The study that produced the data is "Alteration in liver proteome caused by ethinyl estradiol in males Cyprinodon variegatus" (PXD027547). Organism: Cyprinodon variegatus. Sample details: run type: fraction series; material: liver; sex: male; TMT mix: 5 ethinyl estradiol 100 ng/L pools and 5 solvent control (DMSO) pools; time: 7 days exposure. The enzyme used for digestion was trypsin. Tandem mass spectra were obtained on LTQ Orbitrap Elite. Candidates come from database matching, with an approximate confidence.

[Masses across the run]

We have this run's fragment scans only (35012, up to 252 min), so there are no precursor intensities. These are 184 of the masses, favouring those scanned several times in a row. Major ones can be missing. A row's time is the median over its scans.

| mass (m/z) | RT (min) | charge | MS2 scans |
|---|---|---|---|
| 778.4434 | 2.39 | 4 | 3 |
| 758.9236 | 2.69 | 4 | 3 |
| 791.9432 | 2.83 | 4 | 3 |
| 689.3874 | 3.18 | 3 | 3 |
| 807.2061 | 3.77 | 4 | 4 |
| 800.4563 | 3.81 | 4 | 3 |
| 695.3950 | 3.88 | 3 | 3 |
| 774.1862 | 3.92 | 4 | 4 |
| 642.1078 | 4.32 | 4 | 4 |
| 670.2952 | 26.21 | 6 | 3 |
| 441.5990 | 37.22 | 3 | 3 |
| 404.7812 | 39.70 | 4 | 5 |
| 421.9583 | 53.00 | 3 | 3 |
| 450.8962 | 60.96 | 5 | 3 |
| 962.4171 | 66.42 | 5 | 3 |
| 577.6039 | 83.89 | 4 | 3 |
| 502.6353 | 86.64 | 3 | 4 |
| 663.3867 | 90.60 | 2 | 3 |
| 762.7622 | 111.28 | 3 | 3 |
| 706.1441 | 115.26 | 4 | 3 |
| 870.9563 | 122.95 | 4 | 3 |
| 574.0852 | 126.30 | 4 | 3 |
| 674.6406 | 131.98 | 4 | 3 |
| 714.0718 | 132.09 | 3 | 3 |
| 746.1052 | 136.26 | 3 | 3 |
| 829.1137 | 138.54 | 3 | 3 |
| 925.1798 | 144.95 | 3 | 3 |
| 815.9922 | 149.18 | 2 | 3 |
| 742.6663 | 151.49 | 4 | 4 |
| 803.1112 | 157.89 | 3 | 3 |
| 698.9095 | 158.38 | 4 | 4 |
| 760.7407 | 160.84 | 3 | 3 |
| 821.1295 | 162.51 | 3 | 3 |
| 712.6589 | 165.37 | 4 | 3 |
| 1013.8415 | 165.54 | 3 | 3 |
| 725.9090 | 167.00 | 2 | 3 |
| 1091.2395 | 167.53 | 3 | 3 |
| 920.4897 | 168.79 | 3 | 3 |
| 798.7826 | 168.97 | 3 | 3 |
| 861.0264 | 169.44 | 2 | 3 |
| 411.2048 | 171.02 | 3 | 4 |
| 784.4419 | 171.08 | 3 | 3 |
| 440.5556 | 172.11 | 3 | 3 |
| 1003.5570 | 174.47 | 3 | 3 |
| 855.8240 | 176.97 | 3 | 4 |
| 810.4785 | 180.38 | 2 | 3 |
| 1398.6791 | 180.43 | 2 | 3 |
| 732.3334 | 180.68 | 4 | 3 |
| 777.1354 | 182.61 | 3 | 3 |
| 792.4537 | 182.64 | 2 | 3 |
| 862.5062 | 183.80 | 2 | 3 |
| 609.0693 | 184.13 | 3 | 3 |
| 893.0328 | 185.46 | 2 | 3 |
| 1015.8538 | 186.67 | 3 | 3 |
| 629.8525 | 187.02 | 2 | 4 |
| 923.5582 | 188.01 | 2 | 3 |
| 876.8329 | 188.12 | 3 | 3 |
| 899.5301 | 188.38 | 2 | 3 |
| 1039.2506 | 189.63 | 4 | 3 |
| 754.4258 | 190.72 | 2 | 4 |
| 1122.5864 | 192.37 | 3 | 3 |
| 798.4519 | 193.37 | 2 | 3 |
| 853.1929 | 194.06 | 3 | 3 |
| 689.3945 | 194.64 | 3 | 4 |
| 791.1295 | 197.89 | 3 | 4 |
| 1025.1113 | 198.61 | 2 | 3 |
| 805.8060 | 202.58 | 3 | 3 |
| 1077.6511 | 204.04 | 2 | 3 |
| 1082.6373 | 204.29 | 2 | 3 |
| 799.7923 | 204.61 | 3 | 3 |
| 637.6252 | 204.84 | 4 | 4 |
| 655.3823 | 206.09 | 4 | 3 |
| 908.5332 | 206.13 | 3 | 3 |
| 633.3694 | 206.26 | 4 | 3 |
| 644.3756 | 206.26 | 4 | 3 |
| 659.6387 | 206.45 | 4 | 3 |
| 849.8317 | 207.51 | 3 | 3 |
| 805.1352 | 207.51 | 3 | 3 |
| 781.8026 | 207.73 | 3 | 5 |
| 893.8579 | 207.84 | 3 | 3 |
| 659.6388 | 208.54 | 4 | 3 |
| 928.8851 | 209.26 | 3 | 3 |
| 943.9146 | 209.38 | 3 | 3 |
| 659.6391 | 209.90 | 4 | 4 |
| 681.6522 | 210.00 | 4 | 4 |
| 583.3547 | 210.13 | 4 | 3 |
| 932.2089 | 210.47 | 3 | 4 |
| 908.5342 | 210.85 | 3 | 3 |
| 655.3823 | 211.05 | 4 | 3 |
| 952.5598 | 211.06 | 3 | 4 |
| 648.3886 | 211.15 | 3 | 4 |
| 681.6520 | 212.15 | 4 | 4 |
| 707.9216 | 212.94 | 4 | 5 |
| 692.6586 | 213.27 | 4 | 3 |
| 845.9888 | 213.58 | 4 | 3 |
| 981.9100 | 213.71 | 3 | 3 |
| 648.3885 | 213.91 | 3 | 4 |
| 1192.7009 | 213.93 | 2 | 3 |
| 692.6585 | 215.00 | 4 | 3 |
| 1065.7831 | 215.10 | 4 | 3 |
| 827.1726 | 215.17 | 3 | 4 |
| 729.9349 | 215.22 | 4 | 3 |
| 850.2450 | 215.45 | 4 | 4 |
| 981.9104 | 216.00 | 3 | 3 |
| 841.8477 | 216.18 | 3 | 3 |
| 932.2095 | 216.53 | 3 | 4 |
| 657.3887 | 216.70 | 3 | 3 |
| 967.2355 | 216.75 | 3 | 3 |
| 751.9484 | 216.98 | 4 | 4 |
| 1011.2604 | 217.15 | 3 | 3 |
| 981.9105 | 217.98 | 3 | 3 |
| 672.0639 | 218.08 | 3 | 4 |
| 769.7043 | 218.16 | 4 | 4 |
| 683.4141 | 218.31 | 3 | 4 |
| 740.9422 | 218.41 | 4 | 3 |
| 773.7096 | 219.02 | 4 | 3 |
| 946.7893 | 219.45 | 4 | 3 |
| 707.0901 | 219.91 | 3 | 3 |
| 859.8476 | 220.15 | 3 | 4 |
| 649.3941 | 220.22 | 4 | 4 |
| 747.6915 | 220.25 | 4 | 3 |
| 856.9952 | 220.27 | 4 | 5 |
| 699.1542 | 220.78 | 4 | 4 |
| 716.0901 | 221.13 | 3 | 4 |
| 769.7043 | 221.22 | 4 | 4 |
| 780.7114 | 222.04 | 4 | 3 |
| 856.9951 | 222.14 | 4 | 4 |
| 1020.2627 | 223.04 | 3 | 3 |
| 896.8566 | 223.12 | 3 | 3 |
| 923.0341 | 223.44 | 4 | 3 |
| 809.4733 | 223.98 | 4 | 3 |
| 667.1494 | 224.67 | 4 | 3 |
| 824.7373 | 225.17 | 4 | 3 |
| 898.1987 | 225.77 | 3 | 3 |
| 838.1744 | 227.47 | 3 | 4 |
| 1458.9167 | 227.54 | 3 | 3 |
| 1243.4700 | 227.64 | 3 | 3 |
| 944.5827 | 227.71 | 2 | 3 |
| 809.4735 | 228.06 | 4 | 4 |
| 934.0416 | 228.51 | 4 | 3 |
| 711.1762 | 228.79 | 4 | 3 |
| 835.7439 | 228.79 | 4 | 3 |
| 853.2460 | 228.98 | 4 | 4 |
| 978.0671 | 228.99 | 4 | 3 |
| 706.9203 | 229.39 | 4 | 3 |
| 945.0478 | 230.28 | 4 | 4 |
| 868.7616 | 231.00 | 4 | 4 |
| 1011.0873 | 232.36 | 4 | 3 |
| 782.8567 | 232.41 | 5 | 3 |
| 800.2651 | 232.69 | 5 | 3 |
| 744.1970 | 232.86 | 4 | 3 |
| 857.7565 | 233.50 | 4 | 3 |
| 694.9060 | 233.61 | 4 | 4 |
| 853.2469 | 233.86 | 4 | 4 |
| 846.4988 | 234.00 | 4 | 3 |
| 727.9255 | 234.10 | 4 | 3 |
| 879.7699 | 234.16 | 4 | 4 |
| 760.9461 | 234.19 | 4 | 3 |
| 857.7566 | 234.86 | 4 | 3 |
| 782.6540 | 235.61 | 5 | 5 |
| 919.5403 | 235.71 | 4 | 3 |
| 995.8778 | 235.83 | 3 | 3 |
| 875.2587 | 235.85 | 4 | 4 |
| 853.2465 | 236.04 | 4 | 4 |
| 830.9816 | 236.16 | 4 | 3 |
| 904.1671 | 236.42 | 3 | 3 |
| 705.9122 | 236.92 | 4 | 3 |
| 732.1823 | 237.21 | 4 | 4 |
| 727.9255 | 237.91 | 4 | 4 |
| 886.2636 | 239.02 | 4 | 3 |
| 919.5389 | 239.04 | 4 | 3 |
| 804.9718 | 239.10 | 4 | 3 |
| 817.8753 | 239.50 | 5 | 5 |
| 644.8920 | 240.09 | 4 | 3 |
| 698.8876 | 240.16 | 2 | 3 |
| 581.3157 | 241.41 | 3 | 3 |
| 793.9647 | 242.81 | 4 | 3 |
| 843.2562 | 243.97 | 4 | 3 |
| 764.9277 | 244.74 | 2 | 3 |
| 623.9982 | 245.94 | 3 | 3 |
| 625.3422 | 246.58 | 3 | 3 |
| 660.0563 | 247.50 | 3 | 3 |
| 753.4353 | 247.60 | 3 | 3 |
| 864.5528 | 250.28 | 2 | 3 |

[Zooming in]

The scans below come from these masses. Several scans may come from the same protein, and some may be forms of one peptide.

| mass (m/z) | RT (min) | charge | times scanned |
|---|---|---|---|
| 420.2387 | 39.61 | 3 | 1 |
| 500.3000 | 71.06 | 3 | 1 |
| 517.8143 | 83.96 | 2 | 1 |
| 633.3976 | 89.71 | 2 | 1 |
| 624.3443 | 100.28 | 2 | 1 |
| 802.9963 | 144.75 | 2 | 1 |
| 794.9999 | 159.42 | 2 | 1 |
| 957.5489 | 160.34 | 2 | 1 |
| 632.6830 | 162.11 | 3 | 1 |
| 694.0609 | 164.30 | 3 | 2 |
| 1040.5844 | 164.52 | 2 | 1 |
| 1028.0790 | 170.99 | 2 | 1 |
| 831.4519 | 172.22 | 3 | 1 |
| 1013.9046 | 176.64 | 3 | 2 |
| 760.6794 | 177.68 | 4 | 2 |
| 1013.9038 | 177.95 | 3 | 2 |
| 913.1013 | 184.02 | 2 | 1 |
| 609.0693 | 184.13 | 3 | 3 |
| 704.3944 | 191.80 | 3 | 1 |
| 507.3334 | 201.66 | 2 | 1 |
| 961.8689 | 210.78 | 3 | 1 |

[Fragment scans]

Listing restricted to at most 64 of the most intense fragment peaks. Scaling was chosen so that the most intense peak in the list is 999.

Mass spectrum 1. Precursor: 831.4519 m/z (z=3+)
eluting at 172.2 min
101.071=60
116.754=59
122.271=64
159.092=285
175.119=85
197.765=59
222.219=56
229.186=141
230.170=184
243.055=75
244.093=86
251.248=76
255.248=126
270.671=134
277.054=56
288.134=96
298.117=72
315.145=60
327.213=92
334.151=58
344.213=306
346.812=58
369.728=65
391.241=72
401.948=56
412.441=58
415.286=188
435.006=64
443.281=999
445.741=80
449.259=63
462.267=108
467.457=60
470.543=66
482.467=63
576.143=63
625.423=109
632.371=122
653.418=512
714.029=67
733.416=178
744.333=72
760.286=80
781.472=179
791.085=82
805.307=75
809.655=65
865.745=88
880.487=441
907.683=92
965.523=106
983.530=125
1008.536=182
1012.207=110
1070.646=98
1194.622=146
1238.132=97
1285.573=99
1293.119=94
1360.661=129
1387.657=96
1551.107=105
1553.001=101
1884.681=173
Fragment assignments: 175.119 is y1 +R, 462.267 is y4 +SLS, 632.371 is y6 +GI, 733.416 is y7 +T, 880.487 is y8 +F, 1008.536 is y9 +Q, 1194.622 is y10 +W, 344.213 is b1 +(tmt)-N, 443.281 is b2 +V, 653.418 is b4 +PL, 781.472 is b5 +Q, 983.530 is b7 +DS, 965.523 is b7-H2O, 415.286 is a2, 625.423 is a4, 244.093 is int. QD, 288.134 is int. TW, 315.145 is int. WQ, 101.071 is imm Q, 159.092 is imm W, 230.170 is whole tag
Matches:
1) (tmt)-NVPLQDSITTWQFTGISLSR, probability 0.99
Protein: Complement C3-like (A0A3Q2EAS2)

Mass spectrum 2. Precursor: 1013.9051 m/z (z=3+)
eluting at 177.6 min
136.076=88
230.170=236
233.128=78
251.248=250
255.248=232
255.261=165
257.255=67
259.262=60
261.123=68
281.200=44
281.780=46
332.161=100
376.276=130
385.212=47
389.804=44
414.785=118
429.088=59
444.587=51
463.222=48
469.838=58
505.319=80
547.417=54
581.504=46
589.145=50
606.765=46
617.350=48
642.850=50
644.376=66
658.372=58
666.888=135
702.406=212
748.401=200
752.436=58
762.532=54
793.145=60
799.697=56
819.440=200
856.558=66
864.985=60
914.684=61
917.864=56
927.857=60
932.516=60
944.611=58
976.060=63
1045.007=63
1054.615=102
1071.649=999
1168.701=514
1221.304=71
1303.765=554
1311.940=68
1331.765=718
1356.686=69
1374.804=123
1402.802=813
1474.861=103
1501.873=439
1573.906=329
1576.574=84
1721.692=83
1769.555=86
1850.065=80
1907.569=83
Fragment assignments: 376.276 is y1 +K(tmt), 505.319 is y2 +E, 748.401 is y4 +NE, 819.440 is y5 +A, 932.516 is y6 +L, 856.558 is b5, 1071.649 is b7 +TN, 1168.701 is b8 +P, 1331.765 is b9 +Y, 1402.802 is b10 +A, 1501.873 is b11 +V, 1054.615 is b7-NH3, 1303.765 is a9, 1374.804 is a10, 233.128 is int. PY-CO, 261.123 is int. PY, 332.161 is int. PYA, 136.076 is imm Y, 230.170 is whole tag
Matches:
1) (tmt)-RLPFLTNPYAVAITSYALANEEK(tmt), probability 0.99
Protein: Complement C3-like (A0A3Q2EAS2)

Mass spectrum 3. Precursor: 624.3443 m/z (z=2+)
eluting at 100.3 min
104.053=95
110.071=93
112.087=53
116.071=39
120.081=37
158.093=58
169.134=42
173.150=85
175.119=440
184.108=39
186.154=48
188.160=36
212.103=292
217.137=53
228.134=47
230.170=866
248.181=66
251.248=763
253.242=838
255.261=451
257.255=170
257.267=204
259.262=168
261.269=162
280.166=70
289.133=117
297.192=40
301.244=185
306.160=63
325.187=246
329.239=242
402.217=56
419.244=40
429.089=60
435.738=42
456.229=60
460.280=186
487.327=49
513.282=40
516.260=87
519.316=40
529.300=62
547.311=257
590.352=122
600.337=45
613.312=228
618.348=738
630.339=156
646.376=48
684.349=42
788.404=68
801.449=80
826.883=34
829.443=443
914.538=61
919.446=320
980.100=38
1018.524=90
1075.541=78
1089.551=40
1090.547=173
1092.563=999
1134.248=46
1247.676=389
Fragment assignments: 175.119 is y1 +R, 306.160 is y2 +M, 419.244 is y3 +L, 630.339 is y5 +PN, 788.404 is y7 +SA, 919.446 is y8 +M, 329.239 is b1 +(tmt)-V, 460.280 is b2 +M, 547.311 is b3 +S, 618.348 is b4 +A, 829.443 is b6 +PN, 158.093 is y1-NH3, 289.133 is y2-NH3, 402.217 is y3-NH3, 516.260 is y4-NH3, 613.312 is y5-NH3, 684.349 is y6-NH3, 529.300 is b3-H2O, 600.337 is b4-H2O, 301.244 is a1, 519.316 is a3, 590.352 is a4, 801.449 is a6, 1247.676 is parent, 325.187 is int. PNL, 456.229 is int. PNLM, 104.053 is imm M, 112.087 is imm R-NH3, 230.170 is whole tag
Matches:
1) (tmt)-VMSAPNLMR, probability 0.99
Protein: Complement C3-like (A0A3Q2EAS2)

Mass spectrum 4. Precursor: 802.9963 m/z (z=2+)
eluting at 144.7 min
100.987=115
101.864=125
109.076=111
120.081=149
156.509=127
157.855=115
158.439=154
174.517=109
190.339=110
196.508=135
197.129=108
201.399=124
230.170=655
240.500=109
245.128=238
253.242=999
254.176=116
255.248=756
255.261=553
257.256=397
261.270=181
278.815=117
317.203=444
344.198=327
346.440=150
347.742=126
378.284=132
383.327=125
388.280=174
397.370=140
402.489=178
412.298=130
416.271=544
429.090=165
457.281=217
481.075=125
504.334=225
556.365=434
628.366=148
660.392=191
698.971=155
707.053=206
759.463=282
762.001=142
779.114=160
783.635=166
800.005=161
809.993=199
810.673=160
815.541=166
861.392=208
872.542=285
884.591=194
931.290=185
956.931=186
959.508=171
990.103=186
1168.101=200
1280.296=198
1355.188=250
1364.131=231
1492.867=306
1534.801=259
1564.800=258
Fragment assignments: 317.203 is b1 +(tmt)-S, 416.271 is b2 +V, 660.392 is b4 +PF, 759.463 is b5 +V, 872.542 is b6 +I, 556.365 is y3-CH4SO, 388.280 is a2, 120.081 is imm F, 230.170 is whole tag
Matches:
1) (tmt)-SVPFVIIPM(ox)K(tmt), probability 0.90
Protein: Complement C3-like (A0A3Q2EAS2)

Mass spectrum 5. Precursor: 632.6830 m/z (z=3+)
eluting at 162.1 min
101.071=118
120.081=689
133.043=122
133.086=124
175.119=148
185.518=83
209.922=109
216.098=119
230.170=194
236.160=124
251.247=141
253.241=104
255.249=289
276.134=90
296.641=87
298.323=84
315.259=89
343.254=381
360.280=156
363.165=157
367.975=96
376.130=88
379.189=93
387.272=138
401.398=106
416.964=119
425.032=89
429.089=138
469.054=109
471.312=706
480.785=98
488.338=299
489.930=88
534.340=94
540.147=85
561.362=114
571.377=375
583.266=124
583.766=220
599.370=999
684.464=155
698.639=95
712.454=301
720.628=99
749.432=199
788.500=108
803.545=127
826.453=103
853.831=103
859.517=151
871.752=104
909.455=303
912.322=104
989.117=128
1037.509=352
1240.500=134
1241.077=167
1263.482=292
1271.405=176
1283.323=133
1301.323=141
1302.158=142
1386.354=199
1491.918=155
Fragment assignments: 175.119 is y1 +R, 387.272 is y3 +VI, 534.340 is y4 +F, 749.432 is y6 +SQ, 909.455 is y7 +C(cam), 1037.509 is y8 +Q, 343.254 is b1 +(tmt)-L, 471.312 is b2 +Q, 599.370 is b3 +Q, 712.454 is b4 +L, 859.517 is b5 +F, 315.259 is a1, 571.377 is a3, 684.464 is a4, 216.098 is int. SQ, 276.134 is int. FQ, 363.165 is int. SQF, 376.130 is int. QC(cam)S, 101.071 is imm Q, 120.081 is imm F, 133.043 is imm C(cam), 230.170 is whole tag
Matches:
1) (tmt)-LQQLFQC(cam)SQFVIR, probability 0.99
Protein: Mitochondrial import receptor subunit TOM7 homolog (A0A3Q2E5E1)

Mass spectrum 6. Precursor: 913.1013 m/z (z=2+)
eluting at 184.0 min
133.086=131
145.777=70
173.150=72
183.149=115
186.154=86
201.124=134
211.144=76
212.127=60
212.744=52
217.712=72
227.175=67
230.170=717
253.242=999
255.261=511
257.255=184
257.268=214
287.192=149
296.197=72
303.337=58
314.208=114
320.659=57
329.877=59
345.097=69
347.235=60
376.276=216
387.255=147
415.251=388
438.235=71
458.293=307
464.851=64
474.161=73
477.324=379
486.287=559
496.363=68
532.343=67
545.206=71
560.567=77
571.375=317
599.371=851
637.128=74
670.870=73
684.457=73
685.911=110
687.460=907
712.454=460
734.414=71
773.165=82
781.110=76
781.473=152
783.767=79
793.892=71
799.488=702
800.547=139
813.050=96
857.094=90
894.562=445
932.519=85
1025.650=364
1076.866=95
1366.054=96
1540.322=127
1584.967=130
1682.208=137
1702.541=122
Fragment assignments: 376.276 is y1 +K(tmt), 477.324 is y2 +T, 687.460 is y4 +PI, 800.547 is y5 +L, 287.192 is b1 +(tmt)-G, 415.251 is b2 +Q, 486.287 is b3 +A, 599.371 is b4 +L, 712.454 is b5 +I, 799.488 is b6 +S, 1025.650 is b8 +LI, 781.473 is b6-H2O, 894.562 is b7-H2O, 387.255 is a2, 458.293 is a3, 571.375 is a4, 684.457 is a5, 183.149 is int. LP-CO, 201.124 is int. IS, 211.144 is int. LP, 227.175 is int. LI, 296.197 is int. LIS-H2O, 314.208 is int. LIS, 230.170 is whole tag
Matches:
1) (tmt)-GQALISLILPITK(tmt), probability 0.99
Protein: Complement C3-like (A0A3Q2EAS2)

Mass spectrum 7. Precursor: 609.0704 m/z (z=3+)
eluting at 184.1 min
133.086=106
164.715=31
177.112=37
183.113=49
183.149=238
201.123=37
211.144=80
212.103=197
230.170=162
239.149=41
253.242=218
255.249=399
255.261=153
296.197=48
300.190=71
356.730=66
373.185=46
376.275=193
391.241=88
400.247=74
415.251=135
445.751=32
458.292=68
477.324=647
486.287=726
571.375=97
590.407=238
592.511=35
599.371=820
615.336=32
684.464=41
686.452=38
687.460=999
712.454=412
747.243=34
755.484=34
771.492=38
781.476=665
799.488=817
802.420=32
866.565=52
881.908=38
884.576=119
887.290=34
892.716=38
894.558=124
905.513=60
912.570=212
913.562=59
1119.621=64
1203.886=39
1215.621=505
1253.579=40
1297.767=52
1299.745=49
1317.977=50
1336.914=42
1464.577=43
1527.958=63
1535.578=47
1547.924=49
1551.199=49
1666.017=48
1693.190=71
The same neutral mass as scan 6, at another charge and at about the same time. The peaks in common include that scan's b2, b3, b4, b5, b6, y1, y2 and y4.
Fragment assignments: 376.275 is y1 +K(tmt), 477.324 is y2 +T, 590.407 is y3 +I, 687.460 is y4 +P, 415.251 is b2 +(tmt)-GQ, 486.287 is b3 +A, 599.371 is b4 +L, 712.454 is b5 +I, 799.488 is b6 +S, 912.570 is b7 +L, 781.476 is b6-H2O, 894.558 is b7-H2O, 458.292 is a3, 571.375 is a4, 684.464 is a5, 771.492 is a6, 884.576 is a7, 183.113 is int. IS-H2O, 183.149 is int. LP-CO, 201.123 is int. IS, 211.144 is int. LP, 230.170 is whole tag
Matches:
1) (tmt)-GQALISLILPITK(tmt), probability 0.99
Protein: Complement C3-like (A0A3Q2EAS2)

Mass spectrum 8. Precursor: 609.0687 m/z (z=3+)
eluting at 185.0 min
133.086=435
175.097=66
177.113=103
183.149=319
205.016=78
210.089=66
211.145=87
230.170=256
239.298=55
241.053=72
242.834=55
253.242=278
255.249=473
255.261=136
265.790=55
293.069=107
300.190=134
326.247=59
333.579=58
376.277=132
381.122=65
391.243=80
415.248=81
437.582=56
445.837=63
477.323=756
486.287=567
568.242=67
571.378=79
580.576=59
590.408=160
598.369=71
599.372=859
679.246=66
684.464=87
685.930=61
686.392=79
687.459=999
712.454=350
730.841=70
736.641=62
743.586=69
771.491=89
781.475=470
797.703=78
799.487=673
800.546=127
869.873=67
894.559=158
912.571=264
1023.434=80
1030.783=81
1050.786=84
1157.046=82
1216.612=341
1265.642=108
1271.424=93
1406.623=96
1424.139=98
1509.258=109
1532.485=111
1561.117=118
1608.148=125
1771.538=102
The same neutral mass as scan 6, in a different charge state. Recurring here: scan 6's b3, b4, b5, b6, y1, y2, y4 and y5.
Fragment assignments: 376.277 is y1 +K(tmt), 477.323 is y2 +T, 590.408 is y3 +I, 687.459 is y4 +P, 800.546 is y5 +L, 415.248 is b2 +(tmt)-GQ, 486.287 is b3 +A, 599.372 is b4 +L, 712.454 is b5 +I, 799.487 is b6 +S, 912.571 is b7 +L, 781.475 is b6-H2O, 894.559 is b7-H2O, 571.378 is a4, 684.464 is a5, 771.491 is a6, 183.149 is int. LP-CO, 211.145 is int. LP, 230.170 is whole tag
Matches:
1) (tmt)-GQALISLILPITK(tmt), probability 0.99
Protein: Complement C3-like (A0A3Q2EAS2)

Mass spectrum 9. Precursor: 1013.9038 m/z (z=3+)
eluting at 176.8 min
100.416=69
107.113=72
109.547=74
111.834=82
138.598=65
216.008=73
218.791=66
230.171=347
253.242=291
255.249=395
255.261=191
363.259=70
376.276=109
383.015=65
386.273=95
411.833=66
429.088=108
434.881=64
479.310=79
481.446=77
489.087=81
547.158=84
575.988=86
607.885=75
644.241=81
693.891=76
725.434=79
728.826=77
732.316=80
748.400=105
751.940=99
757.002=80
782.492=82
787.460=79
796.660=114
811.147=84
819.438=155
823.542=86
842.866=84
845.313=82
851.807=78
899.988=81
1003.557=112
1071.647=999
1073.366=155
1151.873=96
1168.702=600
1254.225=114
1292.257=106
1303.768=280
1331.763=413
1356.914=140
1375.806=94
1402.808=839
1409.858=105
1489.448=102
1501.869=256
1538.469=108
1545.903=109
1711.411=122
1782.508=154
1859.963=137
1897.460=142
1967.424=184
The same precursor as scan 2. Recurring here: that scan's b7, b8, b9, b10, b11, y1, y4 and y5.
Fragment assignments: 376.276 is y1 +K(tmt), 748.400 is y4 +NEE, 819.438 is y5 +A, 1003.557 is y7 +AL, 386.273 is b1 +(tmt)-R, 479.310 is b6 2+, 1071.647 is b7 +N, 1168.702 is b8 +P, 1331.763 is b9 +Y, 1402.808 is b10 +A, 1501.869 is b11 +V, 1303.768 is a9, 230.171 is whole tag
Matches:
1) (tmt)-RLPFLTNPYAVAITSYALANEEK(tmt), probability 0.99
Protein: Complement C3-like (A0A3Q2EAS2)

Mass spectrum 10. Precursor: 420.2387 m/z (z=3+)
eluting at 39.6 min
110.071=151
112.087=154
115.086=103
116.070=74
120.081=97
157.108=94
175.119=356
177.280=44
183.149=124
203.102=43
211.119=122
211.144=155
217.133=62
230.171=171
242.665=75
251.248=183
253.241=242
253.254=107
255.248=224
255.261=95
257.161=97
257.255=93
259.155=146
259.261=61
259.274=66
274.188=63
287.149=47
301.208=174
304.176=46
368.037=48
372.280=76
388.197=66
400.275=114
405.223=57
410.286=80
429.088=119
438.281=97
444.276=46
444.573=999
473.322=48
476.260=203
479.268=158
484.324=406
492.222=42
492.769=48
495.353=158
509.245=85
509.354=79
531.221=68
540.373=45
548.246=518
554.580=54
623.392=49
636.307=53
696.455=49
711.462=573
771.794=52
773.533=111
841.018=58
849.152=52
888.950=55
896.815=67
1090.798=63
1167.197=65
Fragment assignments: 175.119 is y1 +R, 274.188 is y2 +V, 484.324 is y4 +PI, 242.665 is y4 2+, 711.462 is y6 +AR, 304.176 is b2 +RF, 548.246 is b4 +ED, 388.197 is b6 2+ +AR, 157.108 is y1-H2O, 257.161 is y2-NH3, 287.149 is b2-NH3, 531.221 is b4-NH3, 405.223 is a3, 438.281 is int. ARPI, 112.087 is imm R-NH3, 120.081 is imm F
Matches:
1) RFEDARPIVR, probability 0.98
Protein: Complement C3-like (A0A3Q2EAS2)

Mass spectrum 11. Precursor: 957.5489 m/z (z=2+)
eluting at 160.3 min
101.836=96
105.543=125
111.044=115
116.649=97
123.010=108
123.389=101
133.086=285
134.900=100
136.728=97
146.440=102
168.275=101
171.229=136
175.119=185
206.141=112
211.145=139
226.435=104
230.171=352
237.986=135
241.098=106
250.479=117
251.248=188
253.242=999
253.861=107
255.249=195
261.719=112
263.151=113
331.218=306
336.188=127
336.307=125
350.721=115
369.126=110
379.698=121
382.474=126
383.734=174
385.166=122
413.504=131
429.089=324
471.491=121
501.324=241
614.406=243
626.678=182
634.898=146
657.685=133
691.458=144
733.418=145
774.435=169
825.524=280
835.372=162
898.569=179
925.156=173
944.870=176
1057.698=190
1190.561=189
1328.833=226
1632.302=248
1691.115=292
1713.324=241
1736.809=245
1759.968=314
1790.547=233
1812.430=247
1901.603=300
Fragment assignments: 175.119 is y1 +R, 825.524 is y7, 331.218 is b1 +(tmt)-T, 501.324 is b3 +LG, 614.406 is b4 +I, 774.435 is b5 +C(cam), 230.171 is whole tag
Matches:
1) (tmt)-TLGIC(cam)VSEPLEVIVR, probability 0.90
Protein: Complement C3-like (A0A3Q2EAS2)

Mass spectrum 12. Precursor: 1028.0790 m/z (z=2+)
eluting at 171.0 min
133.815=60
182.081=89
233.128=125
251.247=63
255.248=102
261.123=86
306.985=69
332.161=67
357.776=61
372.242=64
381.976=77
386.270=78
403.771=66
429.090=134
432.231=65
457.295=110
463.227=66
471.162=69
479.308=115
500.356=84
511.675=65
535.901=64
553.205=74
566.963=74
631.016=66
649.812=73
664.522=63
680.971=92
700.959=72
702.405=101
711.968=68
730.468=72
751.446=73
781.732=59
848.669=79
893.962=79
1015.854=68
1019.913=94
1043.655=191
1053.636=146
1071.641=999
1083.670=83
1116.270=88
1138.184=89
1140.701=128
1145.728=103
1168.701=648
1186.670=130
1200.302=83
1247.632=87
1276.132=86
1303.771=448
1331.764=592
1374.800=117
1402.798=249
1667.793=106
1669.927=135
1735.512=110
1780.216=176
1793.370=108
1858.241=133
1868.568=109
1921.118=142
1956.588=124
Relative to scan 9, this peptide measures about 984.55 Da lighter. Shared peaks include scan 9's b1, b7, b8, b9 and b10.
Fragment assignments: 182.081 is y1 +Y, 386.270 is b1 +(tmt)-R, 1071.641 is b7, 1168.701 is b8 +P, 1331.764 is b9 +Y, 1402.798 is b10 +A, 751.446 is b11 2+ +V, 1053.636 is b7-H2O, 1043.655 is a7, 1140.701 is a8, 1303.771 is a9, 1374.800 is a10, 332.161 is int. PYA
Matches:
1) (tmt)-RLPFLTNPYAVAITSY, probability 0.65
Protein: Complement C3-like (A0A3Q2EAS2), if the peptide is right

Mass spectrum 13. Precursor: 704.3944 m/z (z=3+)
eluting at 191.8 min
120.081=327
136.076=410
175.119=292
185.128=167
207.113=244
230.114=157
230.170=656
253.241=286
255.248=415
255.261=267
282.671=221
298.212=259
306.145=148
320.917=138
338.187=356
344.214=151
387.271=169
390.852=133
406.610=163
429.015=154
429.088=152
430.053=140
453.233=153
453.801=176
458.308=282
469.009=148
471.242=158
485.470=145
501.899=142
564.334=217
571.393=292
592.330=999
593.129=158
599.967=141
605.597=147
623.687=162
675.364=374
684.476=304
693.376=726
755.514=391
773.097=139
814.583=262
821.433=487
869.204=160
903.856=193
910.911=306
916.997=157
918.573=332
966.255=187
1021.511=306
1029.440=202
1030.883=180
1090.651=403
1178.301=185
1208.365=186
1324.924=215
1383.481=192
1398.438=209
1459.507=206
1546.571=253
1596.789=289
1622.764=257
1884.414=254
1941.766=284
Fragment assignments: 175.119 is y1 +R, 387.271 is y3 +LV, 458.308 is y4 +A, 571.393 is y5 +L, 684.476 is y6 +L, 755.514 is y7 +A, 918.573 is y8 +Y, 1090.651 is y10 +TA, 344.214 is b1 +(tmt)-N, 592.330 is b3 +TF, 693.376 is b4 +T, 821.433 is b5 +Q, 1021.511 is b7 +EA, 675.364 is b4-H2O, 564.334 is a3, 298.212 is int. ALL, 306.145 is int. AYA, 120.081 is imm F, 136.076 is imm Y, 230.170 is whole tag
Matches:
1) (tmt)-NTFTQEATAYALLALVR, probability 0.99
Protein: Complement C3-like (A0A3Q2EAS2)

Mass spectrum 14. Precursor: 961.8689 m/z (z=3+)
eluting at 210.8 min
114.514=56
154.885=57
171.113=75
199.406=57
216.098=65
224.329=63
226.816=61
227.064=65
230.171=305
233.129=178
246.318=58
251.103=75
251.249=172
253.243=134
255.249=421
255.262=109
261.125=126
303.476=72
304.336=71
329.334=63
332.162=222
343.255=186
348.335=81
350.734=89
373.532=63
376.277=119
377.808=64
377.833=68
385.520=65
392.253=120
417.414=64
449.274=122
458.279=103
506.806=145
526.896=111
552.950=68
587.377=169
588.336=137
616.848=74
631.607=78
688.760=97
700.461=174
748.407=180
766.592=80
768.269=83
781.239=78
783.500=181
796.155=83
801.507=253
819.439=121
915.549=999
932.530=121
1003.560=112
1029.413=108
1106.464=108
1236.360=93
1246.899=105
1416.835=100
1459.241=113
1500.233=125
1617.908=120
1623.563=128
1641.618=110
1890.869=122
Relative to scan 9, this peptide measures about 156.10 Da lighter. Recurring here: that scan's y1, y4, y5 and y7. Shifted by that mass: that scan's b7 to 915.549 (b6 here).
Fragment assignments: 376.277 is y1 +K(tmt), 748.407 is y4 +NEE, 819.439 is y5 +A, 932.530 is y6 +L, 1003.560 is y7 +A, 343.255 is b1 +(tmt)-L, 587.377 is b3 +PF, 700.461 is b4 +L, 801.507 is b5 +T, 915.549 is b6 +N, 1416.835 is b11, 783.500 is b5-H2O, 332.162 is int. PYA, 230.171 is whole tag
Matches:
1) (tmt)-LPFLTNPYAVAITSYALANEEK(tmt), probability 0.99
Protein: Complement C3-like (A0A3Q2EAS2)

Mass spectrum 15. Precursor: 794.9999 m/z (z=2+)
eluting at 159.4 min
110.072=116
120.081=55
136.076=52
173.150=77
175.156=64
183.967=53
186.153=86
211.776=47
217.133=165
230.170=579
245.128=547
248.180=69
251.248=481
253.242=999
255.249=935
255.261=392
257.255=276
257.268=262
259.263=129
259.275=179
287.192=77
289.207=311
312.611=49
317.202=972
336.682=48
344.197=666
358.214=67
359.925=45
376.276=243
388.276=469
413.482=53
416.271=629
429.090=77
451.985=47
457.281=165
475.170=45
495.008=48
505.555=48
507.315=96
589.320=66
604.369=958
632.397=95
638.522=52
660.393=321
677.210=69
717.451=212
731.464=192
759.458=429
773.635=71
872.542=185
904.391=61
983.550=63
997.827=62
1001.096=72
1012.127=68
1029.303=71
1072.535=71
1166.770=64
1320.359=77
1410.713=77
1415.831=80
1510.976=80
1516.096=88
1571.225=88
Against scan 4, the neutral mass is about 15.99 Da lighter. Shared peaks include that scan's b1, b2, b4, b5 and b6.
Fragment assignments: 376.276 is y1 +K(tmt), 507.315 is y2 +M, 604.369 is y3 +P, 717.451 is y4 +I, 317.202 is b1 +(tmt)-S, 416.271 is b2 +V, 660.393 is b4 +PF, 759.458 is b5 +V, 872.542 is b6 +I, 289.207 is a1, 388.276 is a2, 632.397 is a4, 731.464 is a5, 344.197 is int. VPF, 457.281 is int. PFVI, 120.081 is imm F, 230.170 is whole tag
Matches:
1) (tmt)-SVPFVIIPMK(tmt), probability 0.99
Protein: Complement C3-like (A0A3Q2EAS2)

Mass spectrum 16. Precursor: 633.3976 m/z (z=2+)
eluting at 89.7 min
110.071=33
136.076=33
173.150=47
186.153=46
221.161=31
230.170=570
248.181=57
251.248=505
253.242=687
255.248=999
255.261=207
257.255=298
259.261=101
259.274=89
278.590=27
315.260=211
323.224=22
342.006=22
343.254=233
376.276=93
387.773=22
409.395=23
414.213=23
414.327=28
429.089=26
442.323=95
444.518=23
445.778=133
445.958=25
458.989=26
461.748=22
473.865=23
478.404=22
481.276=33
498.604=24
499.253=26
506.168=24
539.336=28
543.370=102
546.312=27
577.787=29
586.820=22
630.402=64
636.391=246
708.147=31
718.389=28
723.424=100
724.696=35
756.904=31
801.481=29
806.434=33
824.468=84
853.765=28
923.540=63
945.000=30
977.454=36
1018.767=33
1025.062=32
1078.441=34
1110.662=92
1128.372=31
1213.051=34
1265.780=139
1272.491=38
Fragment assignments: 376.276 is y1 +K(tmt), 539.336 is y2 +Y, 636.391 is y3 +P, 723.424 is y4 +S, 824.468 is y5 +T, 923.540 is y6 +V, 343.254 is b1 +(tmt)-I, 442.323 is b2 +V, 543.370 is b3 +T, 630.402 is b4 +S, 315.260 is a1, 414.327 is a2, 1265.780 is parent, 136.076 is imm Y, 230.170 is whole tag
Matches:
1) (tmt)-IVTSPYK(tmt), probability 0.99
Protein: Complement C3-like (A0A3Q2EAS2)

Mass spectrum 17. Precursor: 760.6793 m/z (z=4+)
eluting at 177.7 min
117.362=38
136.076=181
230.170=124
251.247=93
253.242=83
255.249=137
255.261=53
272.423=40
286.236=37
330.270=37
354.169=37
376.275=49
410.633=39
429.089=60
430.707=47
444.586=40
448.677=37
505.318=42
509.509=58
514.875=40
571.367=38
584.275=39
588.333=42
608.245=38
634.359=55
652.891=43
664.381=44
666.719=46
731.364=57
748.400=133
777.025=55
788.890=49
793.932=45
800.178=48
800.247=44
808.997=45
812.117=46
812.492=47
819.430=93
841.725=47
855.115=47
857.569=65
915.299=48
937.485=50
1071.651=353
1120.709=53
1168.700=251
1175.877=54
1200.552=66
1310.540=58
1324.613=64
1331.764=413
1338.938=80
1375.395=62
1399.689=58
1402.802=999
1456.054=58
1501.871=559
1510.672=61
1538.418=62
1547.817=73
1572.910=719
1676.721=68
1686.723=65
Same neutral mass as scan 9, at another charge. Shared peaks include that scan's b7, b8, b9, b10, b11, y1 and y4.
Fragment assignments: 376.275 is y1 +K(tmt), 505.318 is y2 +E, 634.359 is y3 +E, 748.400 is y4 +N, 1071.651 is b7, 1168.700 is b8 +P, 1331.764 is b9 +Y, 1402.802 is b10 +A, 1501.871 is b11 +V, 1572.910 is b12 +A, 136.076 is imm Y, 230.170 is whole tag
Matches:
1) (tmt)-RLPFLTNPYAVAITSYALANEEK(tmt), probability 0.99
Protein: Complement C3-like (A0A3Q2EAS2)

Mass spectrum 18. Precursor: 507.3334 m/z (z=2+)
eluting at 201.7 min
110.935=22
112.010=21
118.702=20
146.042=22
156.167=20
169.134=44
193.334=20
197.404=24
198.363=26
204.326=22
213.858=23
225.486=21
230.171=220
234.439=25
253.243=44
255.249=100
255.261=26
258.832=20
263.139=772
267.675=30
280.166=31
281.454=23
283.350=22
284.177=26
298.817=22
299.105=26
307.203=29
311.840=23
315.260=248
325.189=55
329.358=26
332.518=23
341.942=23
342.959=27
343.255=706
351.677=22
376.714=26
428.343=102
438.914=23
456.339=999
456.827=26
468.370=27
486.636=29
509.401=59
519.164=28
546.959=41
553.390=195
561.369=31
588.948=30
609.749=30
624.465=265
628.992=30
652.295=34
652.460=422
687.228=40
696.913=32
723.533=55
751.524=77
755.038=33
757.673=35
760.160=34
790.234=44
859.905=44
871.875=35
Fragment assignments: 263.139 is y2 +PF, 343.255 is b1 +(tmt)-L, 456.339 is b2 +L, 553.390 is b3 +P, 652.460 is b4 +V, 751.524 is b5 +V, 315.260 is a1, 428.343 is a2, 624.465 is a4, 723.533 is a5, 230.171 is whole tag
Matches:
1) (tmt)-LLPVVPF, probability 0.90
Protein: Complement C3-like (A0A3Q2EAS2)

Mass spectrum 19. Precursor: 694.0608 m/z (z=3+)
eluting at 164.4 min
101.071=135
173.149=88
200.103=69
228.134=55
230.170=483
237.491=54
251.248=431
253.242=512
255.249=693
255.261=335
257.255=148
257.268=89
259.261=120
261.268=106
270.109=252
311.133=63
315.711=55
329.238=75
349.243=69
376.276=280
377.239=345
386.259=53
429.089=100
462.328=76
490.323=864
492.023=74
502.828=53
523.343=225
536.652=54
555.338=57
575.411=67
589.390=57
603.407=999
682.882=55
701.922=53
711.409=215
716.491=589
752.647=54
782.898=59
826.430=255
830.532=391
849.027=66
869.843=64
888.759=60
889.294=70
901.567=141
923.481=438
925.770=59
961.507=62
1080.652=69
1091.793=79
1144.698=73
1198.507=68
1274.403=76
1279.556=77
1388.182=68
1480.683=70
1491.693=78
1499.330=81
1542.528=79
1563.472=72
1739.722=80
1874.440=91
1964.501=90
Fragment assignments: 376.276 is y1 +K(tmt), 523.343 is y2 +F, 711.409 is y4 +GM, 826.430 is y5 +D, 923.481 is y6 +P, 377.239 is b1 +(tmt)-F, 490.323 is b2 +L, 603.407 is b3 +I, 716.491 is b4 +L, 830.532 is b5 +N, 901.567 is b6 +A, 349.243 is a1, 462.328 is a2, 575.411 is a3, 200.103 is int. AQ, 228.134 is int. LN, 270.109 is int. PDG, 101.071 is imm Q, 230.170 is whole tag
Matches:
1) (tmt)-FLILNAQQPDGMFK(tmt), probability 0.99
Protein: Complement C3-like (A0A3Q2EAS2)

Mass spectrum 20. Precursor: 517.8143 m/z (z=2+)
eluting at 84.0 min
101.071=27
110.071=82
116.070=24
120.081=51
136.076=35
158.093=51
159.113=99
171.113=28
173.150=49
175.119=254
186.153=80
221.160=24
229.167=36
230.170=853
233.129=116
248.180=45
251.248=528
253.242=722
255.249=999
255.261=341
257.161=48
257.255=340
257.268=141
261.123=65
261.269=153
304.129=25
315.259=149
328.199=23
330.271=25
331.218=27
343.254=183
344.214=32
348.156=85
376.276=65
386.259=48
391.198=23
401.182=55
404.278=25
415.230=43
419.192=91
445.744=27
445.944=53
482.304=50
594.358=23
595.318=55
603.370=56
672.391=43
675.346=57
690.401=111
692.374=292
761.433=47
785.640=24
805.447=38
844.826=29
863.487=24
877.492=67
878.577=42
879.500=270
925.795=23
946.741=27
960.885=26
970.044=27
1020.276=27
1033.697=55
Fragment assignments: 175.119 is y1 +R, 595.318 is y5, 692.374 is y6 +P, 343.254 is b1 +(tmt)-L, 603.370 is b3 +PY, 690.401 is b4 +S, 761.433 is b5 +A, 158.093 is y1-NH3, 257.161 is y2-NH3, 328.199 is y3-NH3, 415.230 is y4-NH3, 675.346 is y6-NH3, 672.391 is b4-H2O, 315.259 is a1, 136.076 is imm Y, 230.170 is whole tag
Matches:
1) (tmt)-LPYSAVR, probability 0.99
Protein: Complement C3-like (A0A3Q2EAS2)

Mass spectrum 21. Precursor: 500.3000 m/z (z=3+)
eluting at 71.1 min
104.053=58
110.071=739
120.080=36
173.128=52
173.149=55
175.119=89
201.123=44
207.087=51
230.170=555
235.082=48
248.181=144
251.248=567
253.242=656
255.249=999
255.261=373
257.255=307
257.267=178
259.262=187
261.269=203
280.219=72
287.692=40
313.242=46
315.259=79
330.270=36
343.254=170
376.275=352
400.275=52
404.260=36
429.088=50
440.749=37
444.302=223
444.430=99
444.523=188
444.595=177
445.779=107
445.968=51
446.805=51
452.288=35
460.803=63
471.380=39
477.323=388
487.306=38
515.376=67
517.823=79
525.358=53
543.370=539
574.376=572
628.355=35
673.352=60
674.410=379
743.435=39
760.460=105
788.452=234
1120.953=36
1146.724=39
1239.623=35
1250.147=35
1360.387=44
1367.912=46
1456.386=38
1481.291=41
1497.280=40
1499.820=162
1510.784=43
Fragment assignments: 376.275 is y1 +K(tmt), 477.323 is y2 +T, 574.376 is y3 +P, 287.692 is y3 2+, 343.254 is b1 +(tmt)-I, 444.302 is b2 +T, 543.370 is b3 +V, 674.410 is b4 +M, 788.452 is b5 +N, 525.358 is b3-H2O, 315.259 is a1, 515.376 is a3, 760.460 is a5, 104.053 is imm M, 110.071 is imm H, 230.170 is whole tag
Matches:
1) (tmt)-ITVMNHPTK(tmt), probability 0.99
Protein: Complement C3-like (A0A3Q2EAS2)

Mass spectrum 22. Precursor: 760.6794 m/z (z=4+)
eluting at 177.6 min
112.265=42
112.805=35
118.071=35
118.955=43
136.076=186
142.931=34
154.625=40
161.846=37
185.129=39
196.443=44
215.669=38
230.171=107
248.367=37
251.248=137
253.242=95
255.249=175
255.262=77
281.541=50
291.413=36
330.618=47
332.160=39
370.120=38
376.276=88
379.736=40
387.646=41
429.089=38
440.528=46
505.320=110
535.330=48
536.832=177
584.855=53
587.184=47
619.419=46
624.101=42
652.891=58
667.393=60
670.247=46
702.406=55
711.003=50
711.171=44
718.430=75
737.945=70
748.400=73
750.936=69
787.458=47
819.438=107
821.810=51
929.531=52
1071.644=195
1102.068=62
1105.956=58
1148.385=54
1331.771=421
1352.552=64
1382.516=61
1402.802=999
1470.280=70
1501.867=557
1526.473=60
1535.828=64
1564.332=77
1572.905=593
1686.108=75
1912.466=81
The same precursor as scan 17 and at about the same time. Recurring here: scan 17's b7, b9, b10, b11, b12, y1, y2 and y4.
Fragment assignments: 376.276 is y1 +K(tmt), 505.320 is y2 +E, 748.400 is y4 +NE, 819.438 is y5 +A, 1071.644 is b7, 584.855 is b8 2+ +P, 1331.771 is b9 +Y, 1402.802 is b10 +A, 1501.867 is b11 +V, 1572.905 is b12 +A, 185.129 is int. AI, 332.160 is int. PYA, 136.076 is imm Y, 230.171 is whole tag
Matches:
1) (tmt)-RLPFLTNPYAVAITSYALANEEK(tmt), probability 0.90
Protein: Complement C3-like (A0A3Q2EAS2)

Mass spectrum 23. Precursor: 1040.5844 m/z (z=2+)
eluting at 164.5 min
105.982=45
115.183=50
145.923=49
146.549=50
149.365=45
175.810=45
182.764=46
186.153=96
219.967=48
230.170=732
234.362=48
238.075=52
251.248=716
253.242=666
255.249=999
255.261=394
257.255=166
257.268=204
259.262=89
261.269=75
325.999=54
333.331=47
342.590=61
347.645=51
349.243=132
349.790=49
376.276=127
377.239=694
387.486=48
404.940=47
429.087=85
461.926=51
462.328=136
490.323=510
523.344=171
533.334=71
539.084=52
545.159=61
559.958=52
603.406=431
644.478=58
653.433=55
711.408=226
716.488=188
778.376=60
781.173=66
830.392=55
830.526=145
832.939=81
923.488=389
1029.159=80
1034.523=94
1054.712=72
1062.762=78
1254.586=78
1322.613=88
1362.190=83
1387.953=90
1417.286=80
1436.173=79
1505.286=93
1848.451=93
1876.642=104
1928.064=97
The same neutral mass as scan 19, at another charge and at about the same time. Recurring here: that scan's b2, b3, b4, b5, y1, y2, y4 and y6.
Fragment assignments: 376.276 is y1 +K(tmt), 523.344 is y2 +F, 711.408 is y4 +GM, 923.488 is y6 +PD, 377.239 is b1 +(tmt)-F, 490.323 is b2 +L, 603.406 is b3 +I, 716.488 is b4 +L, 830.526 is b5 +N, 1034.523 is y7-NH3, 349.243 is a1, 462.328 is a2, 230.170 is whole tag
Matches:
1) (tmt)-FLILNAQQPDGMFK(tmt), probability 0.99
Protein: Complement C3-like (A0A3Q2EAS2)

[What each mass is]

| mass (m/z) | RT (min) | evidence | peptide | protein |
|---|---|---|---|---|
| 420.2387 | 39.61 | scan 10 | RFEDARPIVR | Complement C3-like (A0A3Q2EAS2) |
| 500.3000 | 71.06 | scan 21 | (tmt)-ITVMNHPTK(tmt) | Complement C3-like (A0A3Q2EAS2) |
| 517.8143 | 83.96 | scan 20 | (tmt)-LPYSAVR | Complement C3-like (A0A3Q2EAS2) |
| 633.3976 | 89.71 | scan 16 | (tmt)-IVTSPYK(tmt) | Complement C3-like (A0A3Q2EAS2) |
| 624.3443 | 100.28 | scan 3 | (tmt)-VMSAPNLMR | Complement C3-like (A0A3Q2EAS2) |
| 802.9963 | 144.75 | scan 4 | (tmt)-SVPFVIIPM(ox)K(tmt) | Complement C3-like (A0A3Q2EAS2) |
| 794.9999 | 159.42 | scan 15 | (tmt)-SVPFVIIPMK(tmt) | Complement C3-like (A0A3Q2EAS2) |
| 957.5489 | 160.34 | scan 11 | (tmt)-TLGIC(cam)VSEPLEVIVR | Complement C3-like (A0A3Q2EAS2) |
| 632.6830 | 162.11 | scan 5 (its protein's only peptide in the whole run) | (tmt)-LQQLFQC(cam)SQFVIR | Mitochondrial import receptor subunit TOM7 homolog (A0A3Q2E5E1) (rests on one peptide) |
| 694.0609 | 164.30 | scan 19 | (tmt)-FLILNAQQPDGMFK(tmt) | Complement C3-like (A0A3Q2EAS2) |
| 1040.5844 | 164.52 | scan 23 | (tmt)-FLILNAQQPDGMFK(tmt) | Complement C3-like (A0A3Q2EAS2) |
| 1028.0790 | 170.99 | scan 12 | (tmt)-RLPFLTNPYAVAITSY (uncertain) | Complement C3-like (A0A3Q2EAS2), if the peptide is right |
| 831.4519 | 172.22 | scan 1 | (tmt)-NVPLQDSITTWQFTGISLSR | Complement C3-like (A0A3Q2EAS2) |
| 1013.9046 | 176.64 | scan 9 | (tmt)-RLPFLTNPYAVAITSYALANEEK(tmt) | Complement C3-like (A0A3Q2EAS2) |
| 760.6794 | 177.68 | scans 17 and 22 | (tmt)-RLPFLTNPYAVAITSYALANEEK(tmt) | Complement C3-like (A0A3Q2EAS2) |
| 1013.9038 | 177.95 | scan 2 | (tmt)-RLPFLTNPYAVAITSYALANEEK(tmt) | Complement C3-like (A0A3Q2EAS2) |
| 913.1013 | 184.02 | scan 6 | (tmt)-GQALISLILPITK(tmt) | Complement C3-like (A0A3Q2EAS2) |
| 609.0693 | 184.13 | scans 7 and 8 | (tmt)-GQALISLILPITK(tmt) | Complement C3-like (A0A3Q2EAS2) |
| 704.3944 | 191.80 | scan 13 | (tmt)-NTFTQEATAYALLALVR | Complement C3-like (A0A3Q2EAS2) |
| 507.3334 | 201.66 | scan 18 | (tmt)-LLPVVPF | Complement C3-like (A0A3Q2EAS2) |
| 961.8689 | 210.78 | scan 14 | (tmt)-LPFLTNPYAVAITSYALANEEK(tmt) | Complement C3-like (A0A3Q2EAS2) |

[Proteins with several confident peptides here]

- Scans 1, 2, 3, 4, 6, 7, 8, 9, 10, 11, 13, 14, 15, 16, 17, 18, 19, 20, 21, 22 and 23: 14 peptides of Complement C3-like (A0A3Q2EAS2). These scans cover residues 28-36, 60-68, 244-250, 353-359, 508-520, 785-819, 828-834, 887-896, 1097-1110, 1169-1191, 1214-1230 and 1233-1242 of its 1653 residues. Scan 12 may belong here too.